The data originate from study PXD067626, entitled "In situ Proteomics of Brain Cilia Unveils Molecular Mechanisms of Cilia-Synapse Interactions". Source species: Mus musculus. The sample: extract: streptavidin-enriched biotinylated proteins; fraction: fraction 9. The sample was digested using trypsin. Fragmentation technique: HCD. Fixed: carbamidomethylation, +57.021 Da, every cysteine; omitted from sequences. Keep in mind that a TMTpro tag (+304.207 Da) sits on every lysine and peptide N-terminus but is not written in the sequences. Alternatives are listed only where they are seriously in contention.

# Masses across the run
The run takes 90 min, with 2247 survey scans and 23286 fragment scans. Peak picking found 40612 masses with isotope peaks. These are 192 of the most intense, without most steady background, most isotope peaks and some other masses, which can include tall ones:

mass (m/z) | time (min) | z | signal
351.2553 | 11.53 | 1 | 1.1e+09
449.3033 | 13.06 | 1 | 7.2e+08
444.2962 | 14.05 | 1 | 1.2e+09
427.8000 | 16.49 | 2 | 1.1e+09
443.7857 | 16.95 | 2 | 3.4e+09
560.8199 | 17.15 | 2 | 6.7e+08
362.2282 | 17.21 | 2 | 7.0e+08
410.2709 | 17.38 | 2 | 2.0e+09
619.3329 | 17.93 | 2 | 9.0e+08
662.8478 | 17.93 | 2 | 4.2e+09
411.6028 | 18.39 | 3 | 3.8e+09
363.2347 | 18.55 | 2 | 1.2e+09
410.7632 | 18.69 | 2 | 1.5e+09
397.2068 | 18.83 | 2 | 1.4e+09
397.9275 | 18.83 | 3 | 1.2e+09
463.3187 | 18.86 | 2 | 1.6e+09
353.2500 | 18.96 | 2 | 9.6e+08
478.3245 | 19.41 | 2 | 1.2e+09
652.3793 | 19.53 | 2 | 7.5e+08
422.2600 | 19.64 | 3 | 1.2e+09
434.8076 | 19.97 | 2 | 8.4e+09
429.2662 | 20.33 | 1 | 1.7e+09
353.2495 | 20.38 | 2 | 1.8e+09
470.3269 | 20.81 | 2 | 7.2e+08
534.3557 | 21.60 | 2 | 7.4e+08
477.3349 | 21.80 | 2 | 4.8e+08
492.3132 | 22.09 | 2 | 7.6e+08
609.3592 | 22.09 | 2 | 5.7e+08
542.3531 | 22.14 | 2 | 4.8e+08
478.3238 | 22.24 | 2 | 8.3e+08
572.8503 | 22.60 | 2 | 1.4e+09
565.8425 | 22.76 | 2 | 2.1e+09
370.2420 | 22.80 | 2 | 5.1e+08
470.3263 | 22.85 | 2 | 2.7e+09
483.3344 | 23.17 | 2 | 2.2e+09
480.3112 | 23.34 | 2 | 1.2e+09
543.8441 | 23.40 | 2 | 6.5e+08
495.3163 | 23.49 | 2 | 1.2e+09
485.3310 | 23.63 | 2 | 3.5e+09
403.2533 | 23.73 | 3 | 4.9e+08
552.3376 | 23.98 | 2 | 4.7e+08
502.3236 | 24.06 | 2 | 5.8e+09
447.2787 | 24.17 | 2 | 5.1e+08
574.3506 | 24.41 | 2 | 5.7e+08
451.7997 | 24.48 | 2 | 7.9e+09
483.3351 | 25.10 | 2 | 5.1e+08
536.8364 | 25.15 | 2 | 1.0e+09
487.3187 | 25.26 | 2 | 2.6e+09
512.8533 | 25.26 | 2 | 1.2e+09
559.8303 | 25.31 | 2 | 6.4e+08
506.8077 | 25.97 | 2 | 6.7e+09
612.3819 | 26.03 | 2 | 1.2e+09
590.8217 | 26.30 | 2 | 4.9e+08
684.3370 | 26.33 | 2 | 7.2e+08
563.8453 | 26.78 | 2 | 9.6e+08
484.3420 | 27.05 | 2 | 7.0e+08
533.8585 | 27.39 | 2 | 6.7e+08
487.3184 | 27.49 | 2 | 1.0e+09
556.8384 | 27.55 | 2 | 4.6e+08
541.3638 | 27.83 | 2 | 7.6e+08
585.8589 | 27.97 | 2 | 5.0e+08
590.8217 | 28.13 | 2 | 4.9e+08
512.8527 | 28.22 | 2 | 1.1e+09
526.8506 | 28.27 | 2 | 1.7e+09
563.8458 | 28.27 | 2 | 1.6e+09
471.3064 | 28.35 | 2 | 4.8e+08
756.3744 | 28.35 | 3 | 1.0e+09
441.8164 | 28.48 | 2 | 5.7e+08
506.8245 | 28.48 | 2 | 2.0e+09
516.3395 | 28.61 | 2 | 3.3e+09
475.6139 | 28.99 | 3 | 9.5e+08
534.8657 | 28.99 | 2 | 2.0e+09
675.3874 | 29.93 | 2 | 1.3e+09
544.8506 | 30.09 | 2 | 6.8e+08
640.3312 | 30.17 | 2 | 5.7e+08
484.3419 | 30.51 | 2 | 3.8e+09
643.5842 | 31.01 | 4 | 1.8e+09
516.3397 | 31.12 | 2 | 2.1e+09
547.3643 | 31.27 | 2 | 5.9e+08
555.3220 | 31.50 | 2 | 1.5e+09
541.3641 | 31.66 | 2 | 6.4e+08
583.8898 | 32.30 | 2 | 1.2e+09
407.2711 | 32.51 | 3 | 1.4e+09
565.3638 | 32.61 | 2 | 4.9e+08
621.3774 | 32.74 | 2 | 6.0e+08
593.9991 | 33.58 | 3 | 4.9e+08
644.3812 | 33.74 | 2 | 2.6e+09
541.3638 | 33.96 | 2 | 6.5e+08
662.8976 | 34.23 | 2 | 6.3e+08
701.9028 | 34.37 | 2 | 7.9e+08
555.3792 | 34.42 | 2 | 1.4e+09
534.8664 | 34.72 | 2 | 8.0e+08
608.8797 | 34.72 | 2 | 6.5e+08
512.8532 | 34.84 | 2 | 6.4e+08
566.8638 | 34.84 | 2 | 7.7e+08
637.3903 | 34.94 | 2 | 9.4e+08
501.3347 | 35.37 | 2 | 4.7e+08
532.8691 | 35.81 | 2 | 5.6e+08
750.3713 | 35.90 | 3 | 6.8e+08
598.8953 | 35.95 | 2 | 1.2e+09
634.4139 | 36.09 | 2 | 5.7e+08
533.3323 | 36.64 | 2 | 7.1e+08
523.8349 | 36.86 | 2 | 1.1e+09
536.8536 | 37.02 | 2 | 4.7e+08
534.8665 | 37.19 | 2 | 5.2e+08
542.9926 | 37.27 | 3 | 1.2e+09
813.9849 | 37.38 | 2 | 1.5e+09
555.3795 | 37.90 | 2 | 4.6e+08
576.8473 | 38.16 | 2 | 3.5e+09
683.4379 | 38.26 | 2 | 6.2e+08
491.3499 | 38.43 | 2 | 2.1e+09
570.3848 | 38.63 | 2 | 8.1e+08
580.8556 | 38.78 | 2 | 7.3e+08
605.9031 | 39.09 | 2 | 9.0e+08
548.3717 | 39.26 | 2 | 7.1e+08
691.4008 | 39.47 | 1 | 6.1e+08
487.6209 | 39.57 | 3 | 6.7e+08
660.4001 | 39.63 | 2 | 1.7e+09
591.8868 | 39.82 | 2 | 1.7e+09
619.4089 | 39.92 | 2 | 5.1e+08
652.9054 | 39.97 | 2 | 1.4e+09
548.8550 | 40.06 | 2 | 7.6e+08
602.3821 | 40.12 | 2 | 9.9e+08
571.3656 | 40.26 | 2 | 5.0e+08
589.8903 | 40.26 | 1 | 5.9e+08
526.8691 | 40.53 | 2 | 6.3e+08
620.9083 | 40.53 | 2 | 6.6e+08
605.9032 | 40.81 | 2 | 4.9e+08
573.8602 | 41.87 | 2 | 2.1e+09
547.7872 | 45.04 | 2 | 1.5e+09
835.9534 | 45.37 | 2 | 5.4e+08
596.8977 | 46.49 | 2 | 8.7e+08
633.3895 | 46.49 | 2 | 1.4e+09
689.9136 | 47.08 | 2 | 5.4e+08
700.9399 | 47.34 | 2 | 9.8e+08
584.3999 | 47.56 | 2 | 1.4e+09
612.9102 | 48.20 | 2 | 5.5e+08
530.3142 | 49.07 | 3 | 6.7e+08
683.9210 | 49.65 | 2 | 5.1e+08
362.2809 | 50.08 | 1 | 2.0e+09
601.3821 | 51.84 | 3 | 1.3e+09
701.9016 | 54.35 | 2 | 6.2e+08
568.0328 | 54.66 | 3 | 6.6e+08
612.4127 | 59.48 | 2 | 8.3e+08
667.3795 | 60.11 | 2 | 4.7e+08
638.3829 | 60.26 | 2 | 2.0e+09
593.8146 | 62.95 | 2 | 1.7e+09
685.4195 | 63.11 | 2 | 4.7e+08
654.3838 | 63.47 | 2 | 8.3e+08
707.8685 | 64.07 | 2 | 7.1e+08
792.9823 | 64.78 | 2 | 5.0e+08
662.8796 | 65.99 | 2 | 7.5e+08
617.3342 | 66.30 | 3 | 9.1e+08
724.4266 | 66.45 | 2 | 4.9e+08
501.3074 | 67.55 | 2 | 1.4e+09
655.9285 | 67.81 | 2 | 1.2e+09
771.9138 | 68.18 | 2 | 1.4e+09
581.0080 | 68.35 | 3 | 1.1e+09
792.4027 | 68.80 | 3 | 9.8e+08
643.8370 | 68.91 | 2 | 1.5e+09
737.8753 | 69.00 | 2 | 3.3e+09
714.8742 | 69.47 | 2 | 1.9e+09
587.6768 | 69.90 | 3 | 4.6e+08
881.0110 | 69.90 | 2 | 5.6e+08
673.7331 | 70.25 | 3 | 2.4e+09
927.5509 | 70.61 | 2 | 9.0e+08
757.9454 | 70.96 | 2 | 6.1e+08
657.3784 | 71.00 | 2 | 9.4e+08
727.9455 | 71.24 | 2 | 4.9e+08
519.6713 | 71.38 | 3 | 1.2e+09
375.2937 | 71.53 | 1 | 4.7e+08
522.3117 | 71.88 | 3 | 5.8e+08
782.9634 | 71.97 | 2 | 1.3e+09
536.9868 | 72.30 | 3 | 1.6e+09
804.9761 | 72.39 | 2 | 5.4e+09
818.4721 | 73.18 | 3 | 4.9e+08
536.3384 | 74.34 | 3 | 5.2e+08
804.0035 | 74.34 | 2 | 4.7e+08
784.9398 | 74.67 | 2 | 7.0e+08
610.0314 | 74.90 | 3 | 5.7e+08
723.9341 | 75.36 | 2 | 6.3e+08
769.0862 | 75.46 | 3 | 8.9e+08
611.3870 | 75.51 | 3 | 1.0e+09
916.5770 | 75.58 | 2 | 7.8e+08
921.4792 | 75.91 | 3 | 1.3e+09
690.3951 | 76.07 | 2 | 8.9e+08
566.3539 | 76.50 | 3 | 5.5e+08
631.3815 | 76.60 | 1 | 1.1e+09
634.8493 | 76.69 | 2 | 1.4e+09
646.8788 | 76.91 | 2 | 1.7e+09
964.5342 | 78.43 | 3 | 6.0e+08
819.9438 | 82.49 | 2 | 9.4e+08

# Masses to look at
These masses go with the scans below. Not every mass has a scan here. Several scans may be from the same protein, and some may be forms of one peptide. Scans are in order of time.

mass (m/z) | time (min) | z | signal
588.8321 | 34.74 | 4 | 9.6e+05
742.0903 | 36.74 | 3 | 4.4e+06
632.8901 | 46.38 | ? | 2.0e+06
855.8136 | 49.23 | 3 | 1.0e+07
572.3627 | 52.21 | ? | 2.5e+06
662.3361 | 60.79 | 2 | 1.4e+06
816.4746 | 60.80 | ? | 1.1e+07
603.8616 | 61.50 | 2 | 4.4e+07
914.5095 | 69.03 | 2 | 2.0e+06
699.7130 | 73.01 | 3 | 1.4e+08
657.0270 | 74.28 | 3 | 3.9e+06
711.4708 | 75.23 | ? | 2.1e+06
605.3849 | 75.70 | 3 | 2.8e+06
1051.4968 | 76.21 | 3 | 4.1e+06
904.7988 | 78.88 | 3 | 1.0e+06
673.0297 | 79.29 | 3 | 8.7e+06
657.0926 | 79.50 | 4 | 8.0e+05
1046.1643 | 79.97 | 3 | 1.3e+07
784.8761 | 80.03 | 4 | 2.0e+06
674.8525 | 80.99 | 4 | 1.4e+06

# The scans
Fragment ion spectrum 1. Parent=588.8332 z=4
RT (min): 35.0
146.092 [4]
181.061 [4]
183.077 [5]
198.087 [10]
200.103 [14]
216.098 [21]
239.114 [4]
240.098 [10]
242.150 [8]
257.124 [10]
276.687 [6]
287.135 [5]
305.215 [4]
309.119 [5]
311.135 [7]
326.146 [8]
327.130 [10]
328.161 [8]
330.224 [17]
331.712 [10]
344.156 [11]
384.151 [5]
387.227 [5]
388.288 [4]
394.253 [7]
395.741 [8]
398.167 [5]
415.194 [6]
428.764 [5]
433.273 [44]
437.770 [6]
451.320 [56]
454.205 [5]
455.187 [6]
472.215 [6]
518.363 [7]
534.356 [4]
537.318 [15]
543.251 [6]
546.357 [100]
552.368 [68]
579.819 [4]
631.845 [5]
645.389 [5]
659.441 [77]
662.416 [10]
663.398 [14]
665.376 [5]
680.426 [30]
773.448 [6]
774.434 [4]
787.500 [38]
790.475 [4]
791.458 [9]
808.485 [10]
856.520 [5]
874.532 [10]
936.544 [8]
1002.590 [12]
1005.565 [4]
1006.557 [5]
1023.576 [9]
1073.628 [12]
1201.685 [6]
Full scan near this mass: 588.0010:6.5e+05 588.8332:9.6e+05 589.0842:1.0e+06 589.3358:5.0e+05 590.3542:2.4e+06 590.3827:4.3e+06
Assignments: 451.320 y1+ +K | 552.368 y2+ +T | 276.687 y2++ | 680.426 y3+ +Q | 808.485 y4+ +Q | 936.544 y6+ +GA | 1023.576 y7+ +S | 433.273 b1+ +Q | 546.357 b2+ +L | 659.441 b3+ +L | 787.500 b4+ +Q | 874.532 b5+ +S | 1002.590 b6+ +Q | 1073.628 b7+ +A | 1201.685 b8+ +Q | 534.356 y2-H2O+ | 662.416 y3-H2O+ | 663.398 y3-NH3+ | 331.712 y3-H2O++ | 790.475 y4-H2O+ | 791.458 y4-NH3+ | 395.741 y4-H2O++ | 1005.565 y7-H2O+ | 1006.557 y7-NH3+ | 856.520 b5-H2O+ | 518.363 a2+ | 198.087 int QS-H2O | 200.103 int QA | 216.098 int QS | 242.150 int LQ | 257.124 int QQ | 287.135 int SQA | 326.146 int QSQ-H2O | 328.161 int QAQ | 344.156 int QSQ | 415.194 int QSQA | 305.215 tag ion
Best match: QLLQSQAQQSGAQQTK [very strong, 99%]
From: Septin-11 (Septin11, Q8C1B7)

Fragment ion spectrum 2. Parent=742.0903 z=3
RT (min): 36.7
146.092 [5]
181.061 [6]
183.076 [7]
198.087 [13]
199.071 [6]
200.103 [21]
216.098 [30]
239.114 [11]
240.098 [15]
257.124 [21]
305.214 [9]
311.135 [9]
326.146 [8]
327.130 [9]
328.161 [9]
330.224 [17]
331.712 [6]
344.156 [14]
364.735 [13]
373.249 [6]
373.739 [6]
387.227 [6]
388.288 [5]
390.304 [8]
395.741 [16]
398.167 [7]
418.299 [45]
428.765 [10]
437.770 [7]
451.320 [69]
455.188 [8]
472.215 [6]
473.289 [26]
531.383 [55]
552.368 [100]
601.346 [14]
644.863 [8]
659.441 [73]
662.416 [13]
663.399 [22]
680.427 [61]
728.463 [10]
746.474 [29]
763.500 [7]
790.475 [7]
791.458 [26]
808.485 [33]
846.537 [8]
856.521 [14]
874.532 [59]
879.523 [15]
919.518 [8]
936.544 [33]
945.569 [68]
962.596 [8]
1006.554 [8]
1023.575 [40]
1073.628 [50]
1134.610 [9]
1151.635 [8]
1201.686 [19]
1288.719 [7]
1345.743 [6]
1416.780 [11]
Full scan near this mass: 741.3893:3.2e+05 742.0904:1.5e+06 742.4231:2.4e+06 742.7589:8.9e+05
Compared with scan 1, this peptide measures about 128.05 Da lighter. The peaks in common include that scan's y1+, y2+, y3+, y4+, y6+ and y7+. Moved by the same mass: scan 1's b2+ to 418.299 (b1+ here), b3+ to 531.383 (b2+ here), b4+ to 659.441 (b3+ here), b5+ to 746.474 (b4+ here), b6+ to 874.532 (b5+ here).
Assignments: 451.320 y1+ +K | 552.368 y2+ +T | 680.427 y3+ +Q | 808.485 y4+ +Q | 879.523 y5+ +A | 936.544 y6+ +G | 1023.575 y7+ +S | 1151.635 y8+ +Q | 418.299 b1+ +L | 531.383 b2+ +L | 659.441 b3+ +Q | 746.474 b4+ +S | 874.532 b5+ +Q | 945.569 b6+ +A | 1073.628 b7+ +Q | 1201.686 b8+ +Q | 1288.719 b9+ +S | 1345.743 b10+ +G | 1416.780 b11+ +A | 662.416 y3-H2O+ | 663.399 y3-NH3+ | 331.712 y3-H2O++ | 790.475 y4-H2O+ | 791.458 y4-NH3+ | 395.741 y4-H2O++ | 919.518 y6-NH3+ | 1006.554 y7-NH3+ | 1134.610 y8-NH3+ | 728.463 b4-H2O+ | 856.521 b5-H2O+ | 390.304 a1+ | 846.537 a5+ | 198.087 int QS-H2O | 200.103 int QA | 216.098 int QS | 257.124 int QQ | 326.146 int QSQ-H2O | 328.161 int QAQ | 344.156 int QSQ | 305.214 tag ion
Best match: LLQSQAQQSGAQQTK [very strong, 99%]
From: Septin-11 (Septin11, Q8C1B7)

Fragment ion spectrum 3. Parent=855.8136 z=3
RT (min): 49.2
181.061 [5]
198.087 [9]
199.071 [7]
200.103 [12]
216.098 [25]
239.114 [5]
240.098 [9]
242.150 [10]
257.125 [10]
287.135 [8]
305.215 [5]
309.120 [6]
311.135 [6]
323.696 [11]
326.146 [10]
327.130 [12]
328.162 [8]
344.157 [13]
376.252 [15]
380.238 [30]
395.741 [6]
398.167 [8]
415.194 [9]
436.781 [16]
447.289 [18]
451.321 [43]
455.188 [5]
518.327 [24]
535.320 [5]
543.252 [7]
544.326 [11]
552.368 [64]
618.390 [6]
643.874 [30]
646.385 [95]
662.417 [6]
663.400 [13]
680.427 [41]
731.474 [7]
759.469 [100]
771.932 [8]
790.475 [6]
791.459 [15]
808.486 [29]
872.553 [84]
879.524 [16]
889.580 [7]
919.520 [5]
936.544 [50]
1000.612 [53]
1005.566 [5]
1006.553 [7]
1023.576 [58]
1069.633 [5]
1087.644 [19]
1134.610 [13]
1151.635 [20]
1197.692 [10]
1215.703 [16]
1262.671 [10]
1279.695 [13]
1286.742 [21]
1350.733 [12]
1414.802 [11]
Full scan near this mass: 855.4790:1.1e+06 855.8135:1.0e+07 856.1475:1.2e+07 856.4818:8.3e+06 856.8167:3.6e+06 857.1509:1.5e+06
Against scan 1, the neutral mass is about 213.12 Da heavier. Shared peaks include that scan's y1+, y2+, y3+, y4+, y6+ and y7+. Shifted by that mass: that scan's b1+ to 646.385 (b4+ here), b2+ to 759.469 (b5+ here), b3+ to 872.553 (b6+ here), b4+ to 1000.612 (b7+ here), b5+ to 1087.644 (b8+ here).
Assignments: 451.321 y1+ +K | 552.368 y2+ +T | 680.427 y3+ +Q | 808.486 y4+ +Q | 879.524 y5+ +A | 936.544 y6+ +G | 1023.576 y7+ +S | 1151.635 y8+ +Q | 1279.695 y9+ +Q | 1350.733 y10+ +A | 376.252 b1+ +A | 447.289 b2+ +A | 518.327 b3+ +A | 646.385 b4+ +Q | 759.469 b5+ +L | 872.553 b6+ +L | 1000.612 b7+ +Q | 1087.644 b8+ +S | 1215.703 b9+ +Q | 1286.742 b10+ +A | 1414.802 b11+ +Q | 662.417 y3-H2O+ | 663.400 y3-NH3+ | 790.475 y4-H2O+ | 791.459 y4-NH3+ | 395.741 y4-H2O++ | 919.520 y6-NH3+ | 1005.566 y7-H2O+ | 1006.553 y7-NH3+ | 1134.610 y8-NH3+ | 1262.671 y9-NH3+ | 1069.633 b8-H2O+ | 1197.692 b9-H2O+ | 618.390 a4+ | 731.474 a5+ | 198.087 int QS-H2O | 200.103 int AQ | 216.098 int QS | 242.150 int QL | 257.125 int QQ | 287.135 int SQA | 326.146 int QSQ-H2O | 328.162 int QAQ | 344.157 int QSQ | 415.194 int QSQA | 305.215 tag ion
Best match: AAAQLLQSQAQQSGAQQTK [very strong, 99%]
From: Septin-11 (Septin11, Q8C1B7)

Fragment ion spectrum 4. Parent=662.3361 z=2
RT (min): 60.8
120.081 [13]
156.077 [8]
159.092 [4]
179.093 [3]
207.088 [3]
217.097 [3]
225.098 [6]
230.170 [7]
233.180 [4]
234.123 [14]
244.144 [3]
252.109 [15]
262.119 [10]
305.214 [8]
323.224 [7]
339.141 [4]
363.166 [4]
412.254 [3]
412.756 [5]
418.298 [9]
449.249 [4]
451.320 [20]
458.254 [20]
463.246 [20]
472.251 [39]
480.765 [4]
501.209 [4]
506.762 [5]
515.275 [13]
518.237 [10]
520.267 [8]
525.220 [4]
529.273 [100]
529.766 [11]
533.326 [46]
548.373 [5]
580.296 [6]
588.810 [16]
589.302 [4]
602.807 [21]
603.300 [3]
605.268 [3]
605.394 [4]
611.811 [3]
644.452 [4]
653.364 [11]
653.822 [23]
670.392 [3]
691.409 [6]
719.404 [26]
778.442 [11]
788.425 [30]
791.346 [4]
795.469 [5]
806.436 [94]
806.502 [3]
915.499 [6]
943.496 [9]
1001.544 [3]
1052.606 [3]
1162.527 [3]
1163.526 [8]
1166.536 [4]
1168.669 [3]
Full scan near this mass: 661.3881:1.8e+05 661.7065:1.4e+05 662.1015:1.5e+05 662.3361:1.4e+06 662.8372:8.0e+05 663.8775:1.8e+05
Assignments: 518.237 y4+ | 605.268 y5+ +S | 791.346 y6+ +W | 418.298 b1+ +L | 533.326 b2+ +D | 719.404 b3+ +W | 806.436 b4+ +S | 943.496 b5+ +H | 472.251 b5++ | 529.273 b6++ +N | 602.807 b7++ +F | 363.166 y3-H2O+ | 501.209 y4-NH3+ | 788.425 b4-H2O+ | 463.246 b5-H2O++ | 520.267 b6-H2O++ | 691.409 a3+ | 778.442 a4+ | 915.499 a5+ | 653.822 parent-NH3++ | 207.088 int SH-H2O | 225.098 int SH | 234.123 int NF-CO | 252.109 int HN | 262.119 int NF | 339.141 int SHN | 525.220 int WSHN | 120.081 imm F | 159.092 imm W | 305.214 tag ion
Best match: LDWSHNFT [very strong, 99%]
From: Citrate synthase, mitochondrial (Cs, Q9CZU6)

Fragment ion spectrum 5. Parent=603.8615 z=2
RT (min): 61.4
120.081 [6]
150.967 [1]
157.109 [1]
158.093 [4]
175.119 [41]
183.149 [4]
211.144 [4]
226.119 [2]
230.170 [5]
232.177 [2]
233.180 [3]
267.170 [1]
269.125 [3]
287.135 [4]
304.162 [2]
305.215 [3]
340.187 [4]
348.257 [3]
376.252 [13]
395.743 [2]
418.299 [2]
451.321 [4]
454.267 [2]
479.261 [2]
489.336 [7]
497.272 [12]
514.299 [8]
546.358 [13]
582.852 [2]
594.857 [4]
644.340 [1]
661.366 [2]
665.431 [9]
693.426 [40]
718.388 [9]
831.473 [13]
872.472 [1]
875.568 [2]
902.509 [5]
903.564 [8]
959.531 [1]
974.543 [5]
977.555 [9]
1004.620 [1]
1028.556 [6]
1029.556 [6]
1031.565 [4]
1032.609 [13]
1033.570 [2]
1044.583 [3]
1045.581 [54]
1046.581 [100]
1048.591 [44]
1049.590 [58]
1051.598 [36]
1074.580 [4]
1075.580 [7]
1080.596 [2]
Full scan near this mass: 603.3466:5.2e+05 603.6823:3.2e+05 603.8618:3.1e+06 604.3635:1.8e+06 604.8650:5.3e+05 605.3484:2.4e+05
Assignments: 175.119 y1+ +R | 304.162 y2+ +E | 514.299 y4+ +PL | 661.366 y5+ +F | 718.388 y6+ +G | 831.473 y7+ +L | 376.252 b1+ +A | 489.336 b2+ +L | 546.358 b3+ +G | 693.426 b4+ +F | 903.564 b6+ +PL | 1032.609 b7+ +E | 157.109 y1-H2O+ | 158.093 y1-NH3+ | 287.135 y2-NH3+ | 497.272 y4-NH3+ | 644.340 y5-NH3+ | 348.257 a1+ | 665.431 a4+ | 875.568 a6+ | 594.857 parent-H2O++ | 340.187 int PLE | 120.081 imm F | 305.215 tag ion
Best match: ALGFPLER [very strong, 99%]
From: Citrate synthase, mitochondrial (Cs, Q9CZU6)

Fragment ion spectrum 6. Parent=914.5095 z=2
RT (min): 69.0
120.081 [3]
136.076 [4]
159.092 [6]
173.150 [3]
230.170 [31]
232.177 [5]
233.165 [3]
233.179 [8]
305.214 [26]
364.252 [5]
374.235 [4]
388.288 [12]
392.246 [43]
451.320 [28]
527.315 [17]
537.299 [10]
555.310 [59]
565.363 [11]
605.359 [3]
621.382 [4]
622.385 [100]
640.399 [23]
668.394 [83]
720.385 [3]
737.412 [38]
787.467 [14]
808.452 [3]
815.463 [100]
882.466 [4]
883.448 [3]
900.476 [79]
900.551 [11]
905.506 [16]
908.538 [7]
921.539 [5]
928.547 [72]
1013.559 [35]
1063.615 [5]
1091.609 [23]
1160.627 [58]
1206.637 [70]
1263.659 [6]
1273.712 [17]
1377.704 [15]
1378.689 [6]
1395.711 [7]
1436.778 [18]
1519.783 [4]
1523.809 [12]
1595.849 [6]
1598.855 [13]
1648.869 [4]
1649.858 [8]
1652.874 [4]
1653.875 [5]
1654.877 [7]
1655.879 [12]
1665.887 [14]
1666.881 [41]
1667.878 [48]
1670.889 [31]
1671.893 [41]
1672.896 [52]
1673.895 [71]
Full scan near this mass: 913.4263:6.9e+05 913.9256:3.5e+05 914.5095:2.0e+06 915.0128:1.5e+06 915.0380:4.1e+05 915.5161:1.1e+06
Assignments: 451.320 y1+ +K | 565.363 y2+ +N | 622.385 y3+ +G | 737.412 y4+ +D | 900.476 y5+ +Y | 1013.559 y6+ +I | 1160.627 y7+ +F | 1273.712 y8+ +I | 1436.778 y9+ +Y | 392.246 b1+ +S | 555.310 b2+ +Y | 668.394 b3+ +I | 815.463 b4+ +F | 928.547 b5+ +I | 1091.609 b6+ +Y | 1206.637 b7+ +D | 1263.659 b8+ +G | 1377.704 b9+ +N | 605.359 y3-NH3+ | 720.385 y4-NH3+ | 882.466 y5-H2O+ | 883.448 y5-NH3+ | 537.299 b2-H2O+ | 364.252 a1+ | 527.315 a2+ | 640.399 a3+ | 787.467 a4+ | 900.551 a5+ | 1063.615 a6+ | 905.506 parent-H2O++ | 120.081 imm F | 136.076 imm Y | 305.214 tag ion
Best match: SYIFIYDGNK [very strong, 99%]
From: Leukocyte surface antigen CD47 (Cd47, Q61735)

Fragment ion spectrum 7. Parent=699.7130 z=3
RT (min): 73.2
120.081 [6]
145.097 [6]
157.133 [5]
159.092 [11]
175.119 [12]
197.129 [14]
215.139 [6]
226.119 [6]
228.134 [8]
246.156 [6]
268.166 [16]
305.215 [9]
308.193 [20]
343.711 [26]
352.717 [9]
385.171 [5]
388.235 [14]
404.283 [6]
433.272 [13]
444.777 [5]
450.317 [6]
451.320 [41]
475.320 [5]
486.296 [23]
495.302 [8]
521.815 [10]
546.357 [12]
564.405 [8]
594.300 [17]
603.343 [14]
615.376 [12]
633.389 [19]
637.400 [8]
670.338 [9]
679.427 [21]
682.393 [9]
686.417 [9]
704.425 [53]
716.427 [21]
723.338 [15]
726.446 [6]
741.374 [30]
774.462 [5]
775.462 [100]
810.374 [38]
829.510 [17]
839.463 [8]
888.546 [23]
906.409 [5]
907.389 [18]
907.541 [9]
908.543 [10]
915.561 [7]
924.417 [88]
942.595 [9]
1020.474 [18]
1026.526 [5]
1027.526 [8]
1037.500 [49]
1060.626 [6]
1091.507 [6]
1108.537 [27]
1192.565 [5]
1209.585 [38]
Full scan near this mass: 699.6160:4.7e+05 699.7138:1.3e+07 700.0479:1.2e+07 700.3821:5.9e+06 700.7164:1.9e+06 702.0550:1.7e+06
Assignments: 175.119 y1+ +R | 246.156 y2+ +A | 594.300 y5+ +SNF | 723.338 y6+ +E | 810.374 y7+ +S | 924.417 y8+ +N | 1037.500 y9+ +L | 1108.537 y10+ +A | 1209.585 y11+ +T | 433.272 b1+ +Q | 546.357 b2+ +L | 633.389 b3+ +S | 704.425 b4+ +A | 775.462 b5+ +A | 888.546 b6+ +I | 1060.626 b8+ +TA | 906.409 y8-H2O+ | 907.389 y8-NH3+ | 1020.474 y9-NH3+ | 1091.507 y10-NH3+ | 1192.565 y11-NH3+ | 615.376 b3-H2O+ | 686.417 b4-H2O+ | 197.129 int IT-H2O | 215.139 int IT | 228.134 int LN | 120.081 imm F | 305.215 tag ion
Best match: QLSAAITALNSESNFAR [very strong, 99%]
From: Citrate synthase, mitochondrial (Cs, Q9CZU6)

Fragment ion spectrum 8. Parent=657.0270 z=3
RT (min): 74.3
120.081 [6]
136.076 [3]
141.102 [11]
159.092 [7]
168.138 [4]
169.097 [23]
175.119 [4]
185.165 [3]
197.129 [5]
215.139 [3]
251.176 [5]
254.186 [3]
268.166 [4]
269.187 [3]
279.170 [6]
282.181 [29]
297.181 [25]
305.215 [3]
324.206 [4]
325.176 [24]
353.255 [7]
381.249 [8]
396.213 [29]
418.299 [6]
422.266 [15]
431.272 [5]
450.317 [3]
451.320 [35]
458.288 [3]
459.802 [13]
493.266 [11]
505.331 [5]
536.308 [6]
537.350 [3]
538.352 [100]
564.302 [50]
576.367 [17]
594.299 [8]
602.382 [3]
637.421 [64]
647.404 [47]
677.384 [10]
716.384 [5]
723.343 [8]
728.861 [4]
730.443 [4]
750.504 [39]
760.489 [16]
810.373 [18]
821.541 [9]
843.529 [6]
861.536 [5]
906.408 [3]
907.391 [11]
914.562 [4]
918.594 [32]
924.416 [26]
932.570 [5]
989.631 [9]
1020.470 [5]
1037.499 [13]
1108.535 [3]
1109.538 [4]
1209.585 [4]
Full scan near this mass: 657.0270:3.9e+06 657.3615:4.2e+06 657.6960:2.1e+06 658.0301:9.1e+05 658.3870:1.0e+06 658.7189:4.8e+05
Against scan 7, the neutral mass is about 128.06 Da lighter. Shared peaks include scan 7's y1+, y5+, y6+, y7+, y8+, y9+, y10+ and y11+. Shifted by that mass: that scan's b2+ to 418.299 (b1+ here), b3+ to 505.331 (b2+ here), b4+ to 576.367 (b3+ here), b5+ to 647.404 (b4+ here), b6+ to 760.489 (b5+ here).
Assignments: 175.119 y1+ +R | 594.299 y5+ | 723.343 y6+ +E | 810.373 y7+ +S | 924.416 y8+ +N | 1037.499 y9+ +L | 1108.535 y10+ +A | 1209.585 y11+ +T | 418.299 b1+ +L | 505.331 b2+ +S | 576.367 b3+ +A | 647.404 b4+ +A | 760.489 b5+ +I | 861.536 b6+ +T | 932.570 b7+ +A | 906.408 y8-H2O+ | 907.391 y8-NH3+ | 1020.470 y9-NH3+ | 843.529 b6-H2O+ | 914.562 b7-H2O+ | 120.081 imm F | 305.215 tag ion | 1109.538 y10+ iso1
Best match: LSAAITALNSESNFAR [very strong, 99%]
From: Citrate synthase, mitochondrial (Cs, Q9CZU6)

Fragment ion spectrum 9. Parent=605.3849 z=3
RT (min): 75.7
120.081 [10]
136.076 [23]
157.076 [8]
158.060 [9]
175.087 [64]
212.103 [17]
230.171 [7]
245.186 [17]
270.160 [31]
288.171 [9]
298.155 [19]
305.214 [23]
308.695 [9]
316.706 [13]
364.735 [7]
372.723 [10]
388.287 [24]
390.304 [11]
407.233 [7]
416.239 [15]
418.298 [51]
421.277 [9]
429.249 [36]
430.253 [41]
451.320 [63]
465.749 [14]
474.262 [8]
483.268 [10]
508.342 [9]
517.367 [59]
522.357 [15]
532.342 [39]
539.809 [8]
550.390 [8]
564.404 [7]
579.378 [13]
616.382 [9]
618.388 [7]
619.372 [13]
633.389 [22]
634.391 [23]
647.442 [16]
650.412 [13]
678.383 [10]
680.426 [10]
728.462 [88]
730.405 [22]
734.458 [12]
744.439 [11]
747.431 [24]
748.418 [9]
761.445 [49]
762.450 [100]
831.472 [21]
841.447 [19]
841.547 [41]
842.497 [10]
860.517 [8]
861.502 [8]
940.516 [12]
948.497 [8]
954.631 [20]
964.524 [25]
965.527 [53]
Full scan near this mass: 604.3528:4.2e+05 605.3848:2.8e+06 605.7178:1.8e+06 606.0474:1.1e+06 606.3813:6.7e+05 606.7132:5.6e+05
Assignments: 451.320 y1+ +K | 508.342 y2+ +G | 747.431 y4+ +E(-h2o)Q | 860.517 y5+ +L | 418.298 b1+ +I | 517.367 b2+ +V | 728.462 b4+ +PN | 841.547 b5+ +I | 954.631 b6+ +L | 618.388 y3-H2O+ | 619.372 y3-NH3+ | 730.405 y4-NH3+ | 390.304 a1+ | 305.214 tag ion
Best match: IVPNILLE(-h2o)QGK [strong, 90%]
From: Citrate synthase, mitochondrial (Cs, Q9CZU6)

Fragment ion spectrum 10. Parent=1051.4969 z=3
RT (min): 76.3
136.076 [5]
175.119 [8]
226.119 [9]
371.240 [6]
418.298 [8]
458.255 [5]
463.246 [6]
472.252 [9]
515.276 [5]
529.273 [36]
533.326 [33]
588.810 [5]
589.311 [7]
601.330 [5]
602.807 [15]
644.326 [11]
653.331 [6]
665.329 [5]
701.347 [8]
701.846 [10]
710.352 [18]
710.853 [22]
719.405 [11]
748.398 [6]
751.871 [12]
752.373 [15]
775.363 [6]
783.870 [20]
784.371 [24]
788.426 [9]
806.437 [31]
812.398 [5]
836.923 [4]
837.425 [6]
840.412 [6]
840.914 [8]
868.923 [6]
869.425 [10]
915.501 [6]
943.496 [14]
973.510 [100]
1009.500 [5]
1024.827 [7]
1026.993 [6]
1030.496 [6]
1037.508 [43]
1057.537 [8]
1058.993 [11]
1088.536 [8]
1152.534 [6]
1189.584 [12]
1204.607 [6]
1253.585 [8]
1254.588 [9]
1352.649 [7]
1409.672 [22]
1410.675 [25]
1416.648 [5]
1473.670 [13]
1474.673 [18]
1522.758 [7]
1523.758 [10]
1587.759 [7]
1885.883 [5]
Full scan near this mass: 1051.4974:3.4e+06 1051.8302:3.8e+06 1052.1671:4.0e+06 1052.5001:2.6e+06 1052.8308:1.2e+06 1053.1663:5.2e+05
Compared with scan 4, the neutral mass is about 1828.81 Da heavier. Recurring here: that scan's b1+, b2+, b3+, b4+, b5+, b5++, b6++ and b7++.
Assignments: 175.119 y1+ +R | 665.329 y5+ | 812.398 y6+ +F | 1037.508 y8+ +PQ | 1152.534 y9+ +D | 1253.585 y10+ +T | 1416.648 y11+ +Y | 1473.670 y12+ +G | 418.298 b1+ +L | 533.326 b2+ +D | 719.405 b3+ +W | 806.437 b4+ +S | 943.496 b5+ +H | 472.252 b5++ | 1057.537 b6+ +N | 529.273 b6++ | 1204.607 b7+ +F | 602.807 b7++ | 653.331 b8++ +T | 710.352 b9++ +N | 783.870 b10++ +M(ox) | 840.412 b11++ +L | 868.923 b12++ +G | 371.240 y3-CH4SO+ | 601.330 y5-CH4SO+ | 748.398 y6-CH4SO+ | 973.510 y8-CH4SO+ | 1088.536 y9-CH4SO+ | 1189.584 y10-CH4SO+ | 1352.649 y11-CH4SO+ | 1409.672 y12-CH4SO+ | 1522.758 y13-CH4SO+ | 788.426 b4-H2O+ | 463.246 b5-H2O++ | 644.326 b8-H2O++ | 701.347 b9-H2O++ | 775.363 b10-NH3++ | 915.501 a5+ | 226.119 int PQ | 136.076 imm Y | 701.846 b9-H2O++ iso1 | 710.853 b9++ iso1 | 784.371 b10++ iso1 | 840.914 b11++ iso1 | 869.425 b12++ iso1 | 1254.588 y10+ iso1 | 1410.675 y12-CH4SO+ iso1 | 1474.673 y12+ iso1 | 1523.758 y13-CH4SO+ iso1
Best match: LDWSHNFTNM(ox)LGYTDPQFTELM(ox)R [very strong, 99%]
From: Citrate synthase, mitochondrial (Cs, Q9CZU6)

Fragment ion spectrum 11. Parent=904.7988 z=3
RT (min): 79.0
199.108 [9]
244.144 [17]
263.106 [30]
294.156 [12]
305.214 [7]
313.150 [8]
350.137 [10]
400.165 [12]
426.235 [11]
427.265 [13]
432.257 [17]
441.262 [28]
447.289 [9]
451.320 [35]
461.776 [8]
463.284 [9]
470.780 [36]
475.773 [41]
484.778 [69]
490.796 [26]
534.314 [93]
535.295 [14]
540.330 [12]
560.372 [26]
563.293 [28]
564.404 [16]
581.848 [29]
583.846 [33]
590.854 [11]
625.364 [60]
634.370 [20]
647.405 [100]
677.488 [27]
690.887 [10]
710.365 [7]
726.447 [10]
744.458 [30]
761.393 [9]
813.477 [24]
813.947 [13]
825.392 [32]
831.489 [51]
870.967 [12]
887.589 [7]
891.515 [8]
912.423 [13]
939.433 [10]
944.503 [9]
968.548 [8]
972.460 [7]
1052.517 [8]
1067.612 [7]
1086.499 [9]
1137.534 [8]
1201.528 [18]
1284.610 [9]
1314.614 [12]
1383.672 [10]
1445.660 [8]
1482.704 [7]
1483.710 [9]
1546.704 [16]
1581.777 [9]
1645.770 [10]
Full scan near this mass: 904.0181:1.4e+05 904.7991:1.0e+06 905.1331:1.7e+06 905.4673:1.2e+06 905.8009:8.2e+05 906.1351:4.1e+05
Assignments: 350.137 y3+ +PM(ox)S | 912.423 y8+ | 447.289 b2+ +AA | 560.372 b3+ +L | 744.458 b5+ +PS | 441.262 b6++ +H | 490.796 b7++ +V | 540.330 b8++ +V | 590.854 b9++ +T | 726.447 b5-H2O+ | 432.257 b6-H2O++ | 581.848 b9-H2O++ | 305.214 tag ion
Best match: AALPSHVVTMLDNFPTNLHPM(ox)S [moderate, 80%]
From: Citrate synthase, mitochondrial (Cs, Q9CZU6), if the peptide is right

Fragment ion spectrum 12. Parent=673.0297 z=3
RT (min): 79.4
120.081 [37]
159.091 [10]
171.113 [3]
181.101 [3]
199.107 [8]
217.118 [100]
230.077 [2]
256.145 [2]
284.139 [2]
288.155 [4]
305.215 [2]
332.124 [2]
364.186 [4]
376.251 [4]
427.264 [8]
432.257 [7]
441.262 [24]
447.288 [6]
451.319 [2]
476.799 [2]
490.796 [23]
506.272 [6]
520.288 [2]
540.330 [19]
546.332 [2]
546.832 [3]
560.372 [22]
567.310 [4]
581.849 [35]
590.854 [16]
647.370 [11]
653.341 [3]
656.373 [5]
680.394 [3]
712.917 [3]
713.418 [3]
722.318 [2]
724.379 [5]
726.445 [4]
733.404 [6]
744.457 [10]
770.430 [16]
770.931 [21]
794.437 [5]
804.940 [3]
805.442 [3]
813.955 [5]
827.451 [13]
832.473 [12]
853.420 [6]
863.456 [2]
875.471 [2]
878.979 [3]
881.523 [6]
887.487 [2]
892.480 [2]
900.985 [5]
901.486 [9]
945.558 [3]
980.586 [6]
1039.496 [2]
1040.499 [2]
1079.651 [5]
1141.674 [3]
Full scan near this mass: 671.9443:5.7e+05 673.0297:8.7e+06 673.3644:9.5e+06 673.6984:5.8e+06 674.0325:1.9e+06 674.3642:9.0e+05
Assignments: 217.118 y2+ +PT | 364.186 y3+ +F | 376.251 b1+ +A | 447.288 b2+ +A | 560.372 b3+ +L | 744.457 b5+ +PS | 881.523 b6+ +H | 441.262 b6++ | 980.586 b7+ +V | 490.796 b7++ | 1079.651 b8+ +V | 540.330 b8++ | 590.854 b9++ +T | 656.373 b10++ +M | 712.917 b11++ +L | 770.430 b12++ +D | 827.451 b13++ +N | 900.985 b14++ +F | 199.107 y2-H2O+ | 726.445 b5-H2O+ | 432.257 b6-H2O++ | 581.849 b9-H2O++ | 647.370 b10-H2O++ | 892.480 b14-NH3++ | 230.077 int DN | 520.288 int PSHVV | 120.081 imm F | 305.215 tag ion | 713.418 b11++ iso1 | 770.931 b12++ iso1 | 901.486 b14++ iso1
Best match: AALPSHVVTMLDNFPT [very strong, 99%]
From: Citrate synthase, mitochondrial (Cs, Q9CZU6)

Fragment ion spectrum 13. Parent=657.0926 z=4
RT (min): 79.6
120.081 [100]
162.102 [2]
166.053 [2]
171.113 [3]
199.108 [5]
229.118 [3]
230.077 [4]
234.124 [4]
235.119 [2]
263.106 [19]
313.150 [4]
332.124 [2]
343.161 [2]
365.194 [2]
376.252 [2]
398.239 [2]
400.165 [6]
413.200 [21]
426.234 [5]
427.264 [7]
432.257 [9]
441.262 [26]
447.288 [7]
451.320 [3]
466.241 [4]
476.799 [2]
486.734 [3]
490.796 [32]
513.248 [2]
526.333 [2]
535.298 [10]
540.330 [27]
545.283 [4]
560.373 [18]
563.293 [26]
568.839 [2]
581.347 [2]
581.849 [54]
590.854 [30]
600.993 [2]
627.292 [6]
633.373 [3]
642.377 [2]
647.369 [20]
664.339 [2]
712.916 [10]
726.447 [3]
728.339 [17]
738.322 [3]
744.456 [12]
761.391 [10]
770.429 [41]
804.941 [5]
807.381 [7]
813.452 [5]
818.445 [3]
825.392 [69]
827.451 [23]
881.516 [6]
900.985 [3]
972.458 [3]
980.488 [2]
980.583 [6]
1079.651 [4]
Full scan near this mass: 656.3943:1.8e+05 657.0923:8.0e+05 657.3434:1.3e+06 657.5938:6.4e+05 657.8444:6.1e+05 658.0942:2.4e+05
Compared with scan 12, the neutral mass is about 608.27 Da heavier. Recurring here: scan 12's b7++, b8+, b8++, b9++, b11++, b12++, b13++ and b14++. Shifted by that mass: that scan's y2+ to 825.392 (y7+ here), y3+ to 972.458 (y8+ here).
Assignments: 166.053 y1+ +M(ox) | 263.106 y2+ +P | 400.165 y3+ +H | 513.248 y4+ +L | 627.292 y5+ +N | 728.339 y6+ +T | 825.392 y7+ +P | 413.200 y7++ | 972.458 y8+ +F | 486.734 y8++ | 376.252 b1+ +A | 447.288 b2+ +A | 560.373 b3+ +L | 744.456 b5+ +PS | 881.516 b6+ +H | 441.262 b6++ | 980.583 b7+ +V | 490.796 b7++ | 1079.651 b8+ +V | 540.330 b8++ | 590.854 b9++ +T | 712.916 b11++ +ML | 770.429 b12++ +D | 827.451 b13++ +N | 900.985 b14++ +F | 199.108 y2-CH4SO+ | 563.293 y5-CH4SO+ | 664.339 y6-CH4SO+ | 761.391 y7-CH4SO+ | 807.381 y7-H2O+ | 726.447 b5-H2O+ | 432.257 b6-H2O++ | 581.849 b9-H2O++ | 647.369 b10-H2O++ | 818.445 b13-H2O++ | 229.118 int LD | 230.077 int DN | 235.119 int HP | 313.150 int PTN | 343.161 int LDN | 365.194 int NLH | 426.234 int PTNL | 466.241 int TNLH | 120.081 imm F
Best match: AALPSHVVTMLDNFPTNLHPM(ox) [very strong, 99%]
From: Citrate synthase, mitochondrial (Cs, Q9CZU6)

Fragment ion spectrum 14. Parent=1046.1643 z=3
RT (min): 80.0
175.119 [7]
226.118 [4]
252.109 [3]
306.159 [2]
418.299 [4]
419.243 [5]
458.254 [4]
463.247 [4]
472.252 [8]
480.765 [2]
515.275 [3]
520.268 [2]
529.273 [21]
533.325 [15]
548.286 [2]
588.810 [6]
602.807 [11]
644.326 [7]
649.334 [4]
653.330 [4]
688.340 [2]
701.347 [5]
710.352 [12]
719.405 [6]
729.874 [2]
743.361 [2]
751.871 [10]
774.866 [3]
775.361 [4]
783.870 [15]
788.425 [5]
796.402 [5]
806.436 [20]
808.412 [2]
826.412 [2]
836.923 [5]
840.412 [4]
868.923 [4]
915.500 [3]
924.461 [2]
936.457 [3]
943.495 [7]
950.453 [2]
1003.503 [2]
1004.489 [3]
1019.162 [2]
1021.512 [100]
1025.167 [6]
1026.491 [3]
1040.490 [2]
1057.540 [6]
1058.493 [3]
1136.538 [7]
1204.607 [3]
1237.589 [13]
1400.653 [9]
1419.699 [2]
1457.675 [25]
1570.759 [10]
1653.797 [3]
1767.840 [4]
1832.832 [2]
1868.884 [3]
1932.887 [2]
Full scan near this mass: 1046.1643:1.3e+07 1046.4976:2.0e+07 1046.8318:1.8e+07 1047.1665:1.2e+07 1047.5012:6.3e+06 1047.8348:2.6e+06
Against scan 10, this peptide measures about 16.00 Da lighter. Recurring here: that scan's b7+, b7++, b8++, b9++, b10++, b11++, b12++ and y1+. Moved by the same mass: that scan's y5+ to 649.334, y6+ to 796.402, y8+ to 1021.512, y9+ to 1136.538, y10+ to 1237.589.
Assignments: 175.119 y1+ +R | 306.159 y2+ +M | 419.243 y3+ +L | 548.286 y4+ +E | 649.334 y5+ +T | 796.402 y6+ +F | 924.461 y7+ +Q | 1021.512 y8+ +P | 1136.538 y9+ +D | 1237.589 y10+ +T | 1400.653 y11+ +Y | 1457.675 y12+ +G | 1570.759 y13+ +L | 1932.887 y16+ +TNM(ox) | 418.299 b1+ +L | 533.325 b2+ +D | 719.405 b3+ +W | 806.436 b4+ +S | 943.495 b5+ +H | 472.252 b5++ | 1057.540 b6+ +N | 529.273 b6++ | 1204.607 b7+ +F | 602.807 b7++ | 653.330 b8++ +T | 1419.699 b9+ +N | 710.352 b9++ | 783.870 b10++ +M(ox) | 840.412 b11++ +L | 868.923 b12++ +G | 950.453 b13++ +Y | 1058.493 b15++ +TD | 1003.503 y8-H2O+ | 1004.489 y8-NH3+ | 1653.797 y14-CH4SO+ | 1767.840 y15-CH4SO+ | 1868.884 y16-CH4SO+ | 788.425 b4-H2O+ | 463.247 b5-H2O++ | 520.268 b6-H2O++ | 644.326 b8-H2O++ | 701.347 b9-H2O++ | 774.866 b10-H2O++ | 775.361 b10-NH3++ | 915.500 a5+ | 226.118 int PQ | 252.109 int HN
Best match: LDWSHNFTNM(ox)LGYTDPQFTELMR [very strong, 99%]
From: Citrate synthase, mitochondrial (Cs, Q9CZU6)

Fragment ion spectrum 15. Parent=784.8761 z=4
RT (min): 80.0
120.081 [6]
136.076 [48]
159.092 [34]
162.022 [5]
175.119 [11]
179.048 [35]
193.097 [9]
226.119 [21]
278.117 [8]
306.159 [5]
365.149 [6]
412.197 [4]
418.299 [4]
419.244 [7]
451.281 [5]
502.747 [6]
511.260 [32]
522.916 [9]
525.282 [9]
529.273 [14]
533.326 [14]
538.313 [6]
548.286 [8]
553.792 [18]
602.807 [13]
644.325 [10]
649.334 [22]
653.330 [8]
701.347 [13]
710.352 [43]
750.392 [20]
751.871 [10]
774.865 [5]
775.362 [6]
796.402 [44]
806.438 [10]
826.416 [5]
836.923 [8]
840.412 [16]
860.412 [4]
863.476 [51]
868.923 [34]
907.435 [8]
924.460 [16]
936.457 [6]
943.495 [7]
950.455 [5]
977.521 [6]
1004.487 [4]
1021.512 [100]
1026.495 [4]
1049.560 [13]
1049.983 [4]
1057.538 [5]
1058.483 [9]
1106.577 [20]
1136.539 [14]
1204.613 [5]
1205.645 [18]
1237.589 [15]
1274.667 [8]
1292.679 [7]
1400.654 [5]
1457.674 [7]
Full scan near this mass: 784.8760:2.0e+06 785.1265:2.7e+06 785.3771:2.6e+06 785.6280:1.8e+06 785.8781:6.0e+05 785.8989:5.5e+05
Same neutral mass as scan 14, in a different charge state and at about the same time. Recurring here: scan 14's y5+, y6+, y7+, y8+, y9+, y10+, y11+ and y12+.
Assignments: 175.119 y1+ +R | 306.159 y2+ +M | 419.244 y3+ +L | 548.286 y4+ +E | 649.334 y5+ +T | 796.402 y6+ +F | 924.460 y7+ +Q | 1021.512 y8+ +P | 511.260 y8++ | 1136.539 y9+ +D | 1237.589 y10+ +T | 1400.654 y11+ +Y | 1457.674 y12+ +G | 418.299 b1+ +L | 533.326 b2+ +D | 806.438 b4+ +WS | 943.495 b5+ +H | 1057.538 b6+ +N | 529.273 b6++ | 1204.613 b7+ +F | 602.807 b7++ | 653.330 b8++ +T | 710.352 b9++ +N | 840.412 b11++ +M(ox)L | 868.923 b12++ +G | 950.455 b13++ +Y | 1058.483 b15++ +TD | 907.435 y7-NH3+ | 1004.487 y8-NH3+ | 502.747 y8-NH3++ | 644.325 b8-H2O++ | 701.347 b9-H2O++ | 774.865 b10-H2O++ | 775.362 b10-NH3++ | 860.412 b12-NH3++ | 1049.983 b15-NH3++ | 226.119 int PQ | 120.081 imm F | 136.076 imm Y | 159.092 imm W
Best match: LDWSHNFTNM(ox)LGYTDPQFTELMR [very strong, 99%]
From: Citrate synthase, mitochondrial (Cs, Q9CZU6)

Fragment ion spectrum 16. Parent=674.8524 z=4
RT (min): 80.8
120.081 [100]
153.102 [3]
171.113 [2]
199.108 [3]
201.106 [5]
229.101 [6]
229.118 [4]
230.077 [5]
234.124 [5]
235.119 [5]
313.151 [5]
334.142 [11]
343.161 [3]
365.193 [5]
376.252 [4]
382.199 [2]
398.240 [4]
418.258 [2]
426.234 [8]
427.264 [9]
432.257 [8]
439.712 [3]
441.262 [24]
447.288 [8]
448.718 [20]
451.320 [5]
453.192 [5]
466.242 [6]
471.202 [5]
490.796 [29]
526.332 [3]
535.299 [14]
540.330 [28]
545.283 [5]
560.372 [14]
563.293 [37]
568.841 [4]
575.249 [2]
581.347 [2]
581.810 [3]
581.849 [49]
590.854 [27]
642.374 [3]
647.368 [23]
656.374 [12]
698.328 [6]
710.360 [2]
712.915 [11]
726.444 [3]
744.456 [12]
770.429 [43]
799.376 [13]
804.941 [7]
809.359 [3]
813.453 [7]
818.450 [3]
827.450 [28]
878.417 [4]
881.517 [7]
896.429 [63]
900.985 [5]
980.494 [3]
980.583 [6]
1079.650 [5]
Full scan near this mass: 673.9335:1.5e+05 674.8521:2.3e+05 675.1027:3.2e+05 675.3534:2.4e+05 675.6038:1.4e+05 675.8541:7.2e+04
Compared with scan 12, the neutral mass is about 679.31 Da heavier. Recurring here: that scan's b8+, b8++, b9++, b10++, b11++, b12++, b13++ and b14++. Shifted by that mass: scan 12's y2+ to 896.429 (y8+ here).
Assignments: 334.142 y3+ +PMS | 471.202 y4+ +H | 698.328 y6+ +NL | 799.376 y7+ +T | 896.429 y8+ +P | 448.718 y8++ | 376.252 b1+ +A | 447.288 b2+ +A | 560.372 b3+ +L | 744.456 b5+ +PS | 881.517 b6+ +H | 441.262 b6++ | 980.583 b7+ +V | 490.796 b7++ | 1079.650 b8+ +V | 540.330 b8++ | 590.854 b9++ +T | 656.374 b10++ +M | 712.915 b11++ +L | 770.429 b12++ +D | 827.450 b13++ +N | 900.985 b14++ +F | 453.192 y4-H2O+ | 878.417 y8-H2O+ | 439.712 y8-H2O++ | 726.444 b5-H2O+ | 432.257 b6-H2O++ | 581.849 b9-H2O++ | 647.368 b10-H2O++ | 818.450 b13-H2O++ | 171.113 int PT-CO | 199.108 int PT | 201.106 int PM-CO | 229.101 int PM | 229.118 int LD | 230.077 int DN | 235.119 int HP | 313.151 int PTN | 343.161 int LDN | 365.193 int NLH | 426.234 int PTNL | 466.242 int TNLH | 563.293 int PTNLH | 120.081 imm F
Best match: AALPSHVVTMLDNFPTNLHPMS [very strong, 99%]
From: Citrate synthase, mitochondrial (Cs, Q9CZU6)

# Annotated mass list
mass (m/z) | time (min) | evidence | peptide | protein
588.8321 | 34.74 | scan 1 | QLLQSQAQQSGAQQTK | Septin11
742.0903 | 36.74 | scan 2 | LLQSQAQQSGAQQTK | Septin11
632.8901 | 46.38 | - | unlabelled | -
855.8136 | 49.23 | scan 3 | AAAQLLQSQAQQSGAQQTK | Septin11
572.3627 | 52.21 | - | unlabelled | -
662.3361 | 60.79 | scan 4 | LDWSHNFT | Cs
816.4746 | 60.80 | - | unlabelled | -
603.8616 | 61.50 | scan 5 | ALGFPLER | Cs
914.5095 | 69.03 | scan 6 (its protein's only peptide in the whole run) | SYIFIYDGNK | Cd47 (rests on one peptide)
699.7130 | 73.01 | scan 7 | QLSAAITALNSESNFAR | Cs
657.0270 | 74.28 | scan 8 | LSAAITALNSESNFAR | Cs
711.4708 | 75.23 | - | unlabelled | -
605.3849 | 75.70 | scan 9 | IVPNILLE(-h2o)QGK | Cs
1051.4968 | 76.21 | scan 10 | LDWSHNFTNM(ox)LGYTDPQFTELM(ox)R | Cs
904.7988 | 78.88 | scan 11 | AALPSHVVTMLDNFPTNLHPM(ox)S (uncertain) | Cs, if the peptide is right
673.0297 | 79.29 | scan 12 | AALPSHVVTMLDNFPT | Cs
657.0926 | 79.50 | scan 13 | AALPSHVVTMLDNFPTNLHPM(ox) | Cs
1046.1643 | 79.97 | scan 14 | LDWSHNFTNM(ox)LGYTDPQFTELMR | Cs
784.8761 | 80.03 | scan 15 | LDWSHNFTNM(ox)LGYTDPQFTELMR | Cs
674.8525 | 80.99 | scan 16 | AALPSHVVTMLDNFPTNLHPMS | Cs

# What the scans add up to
- Scans 1, 2 and 3: 3 peptides of Septin-11 (Septin11, Q8C1B7). These scans cover residues 400-418 of its 431 residues.
- Scans 4, 5, 7, 8, 9, 10, 12, 13, 14, 15 and 16: 9 peptides of Citrate synthase, mitochondrial (Cs, Q9CZU6). These scans cover residues 145-183, 234-256, 383-393 and 441-448 of its 464 residues. Scan 11 may belong here too.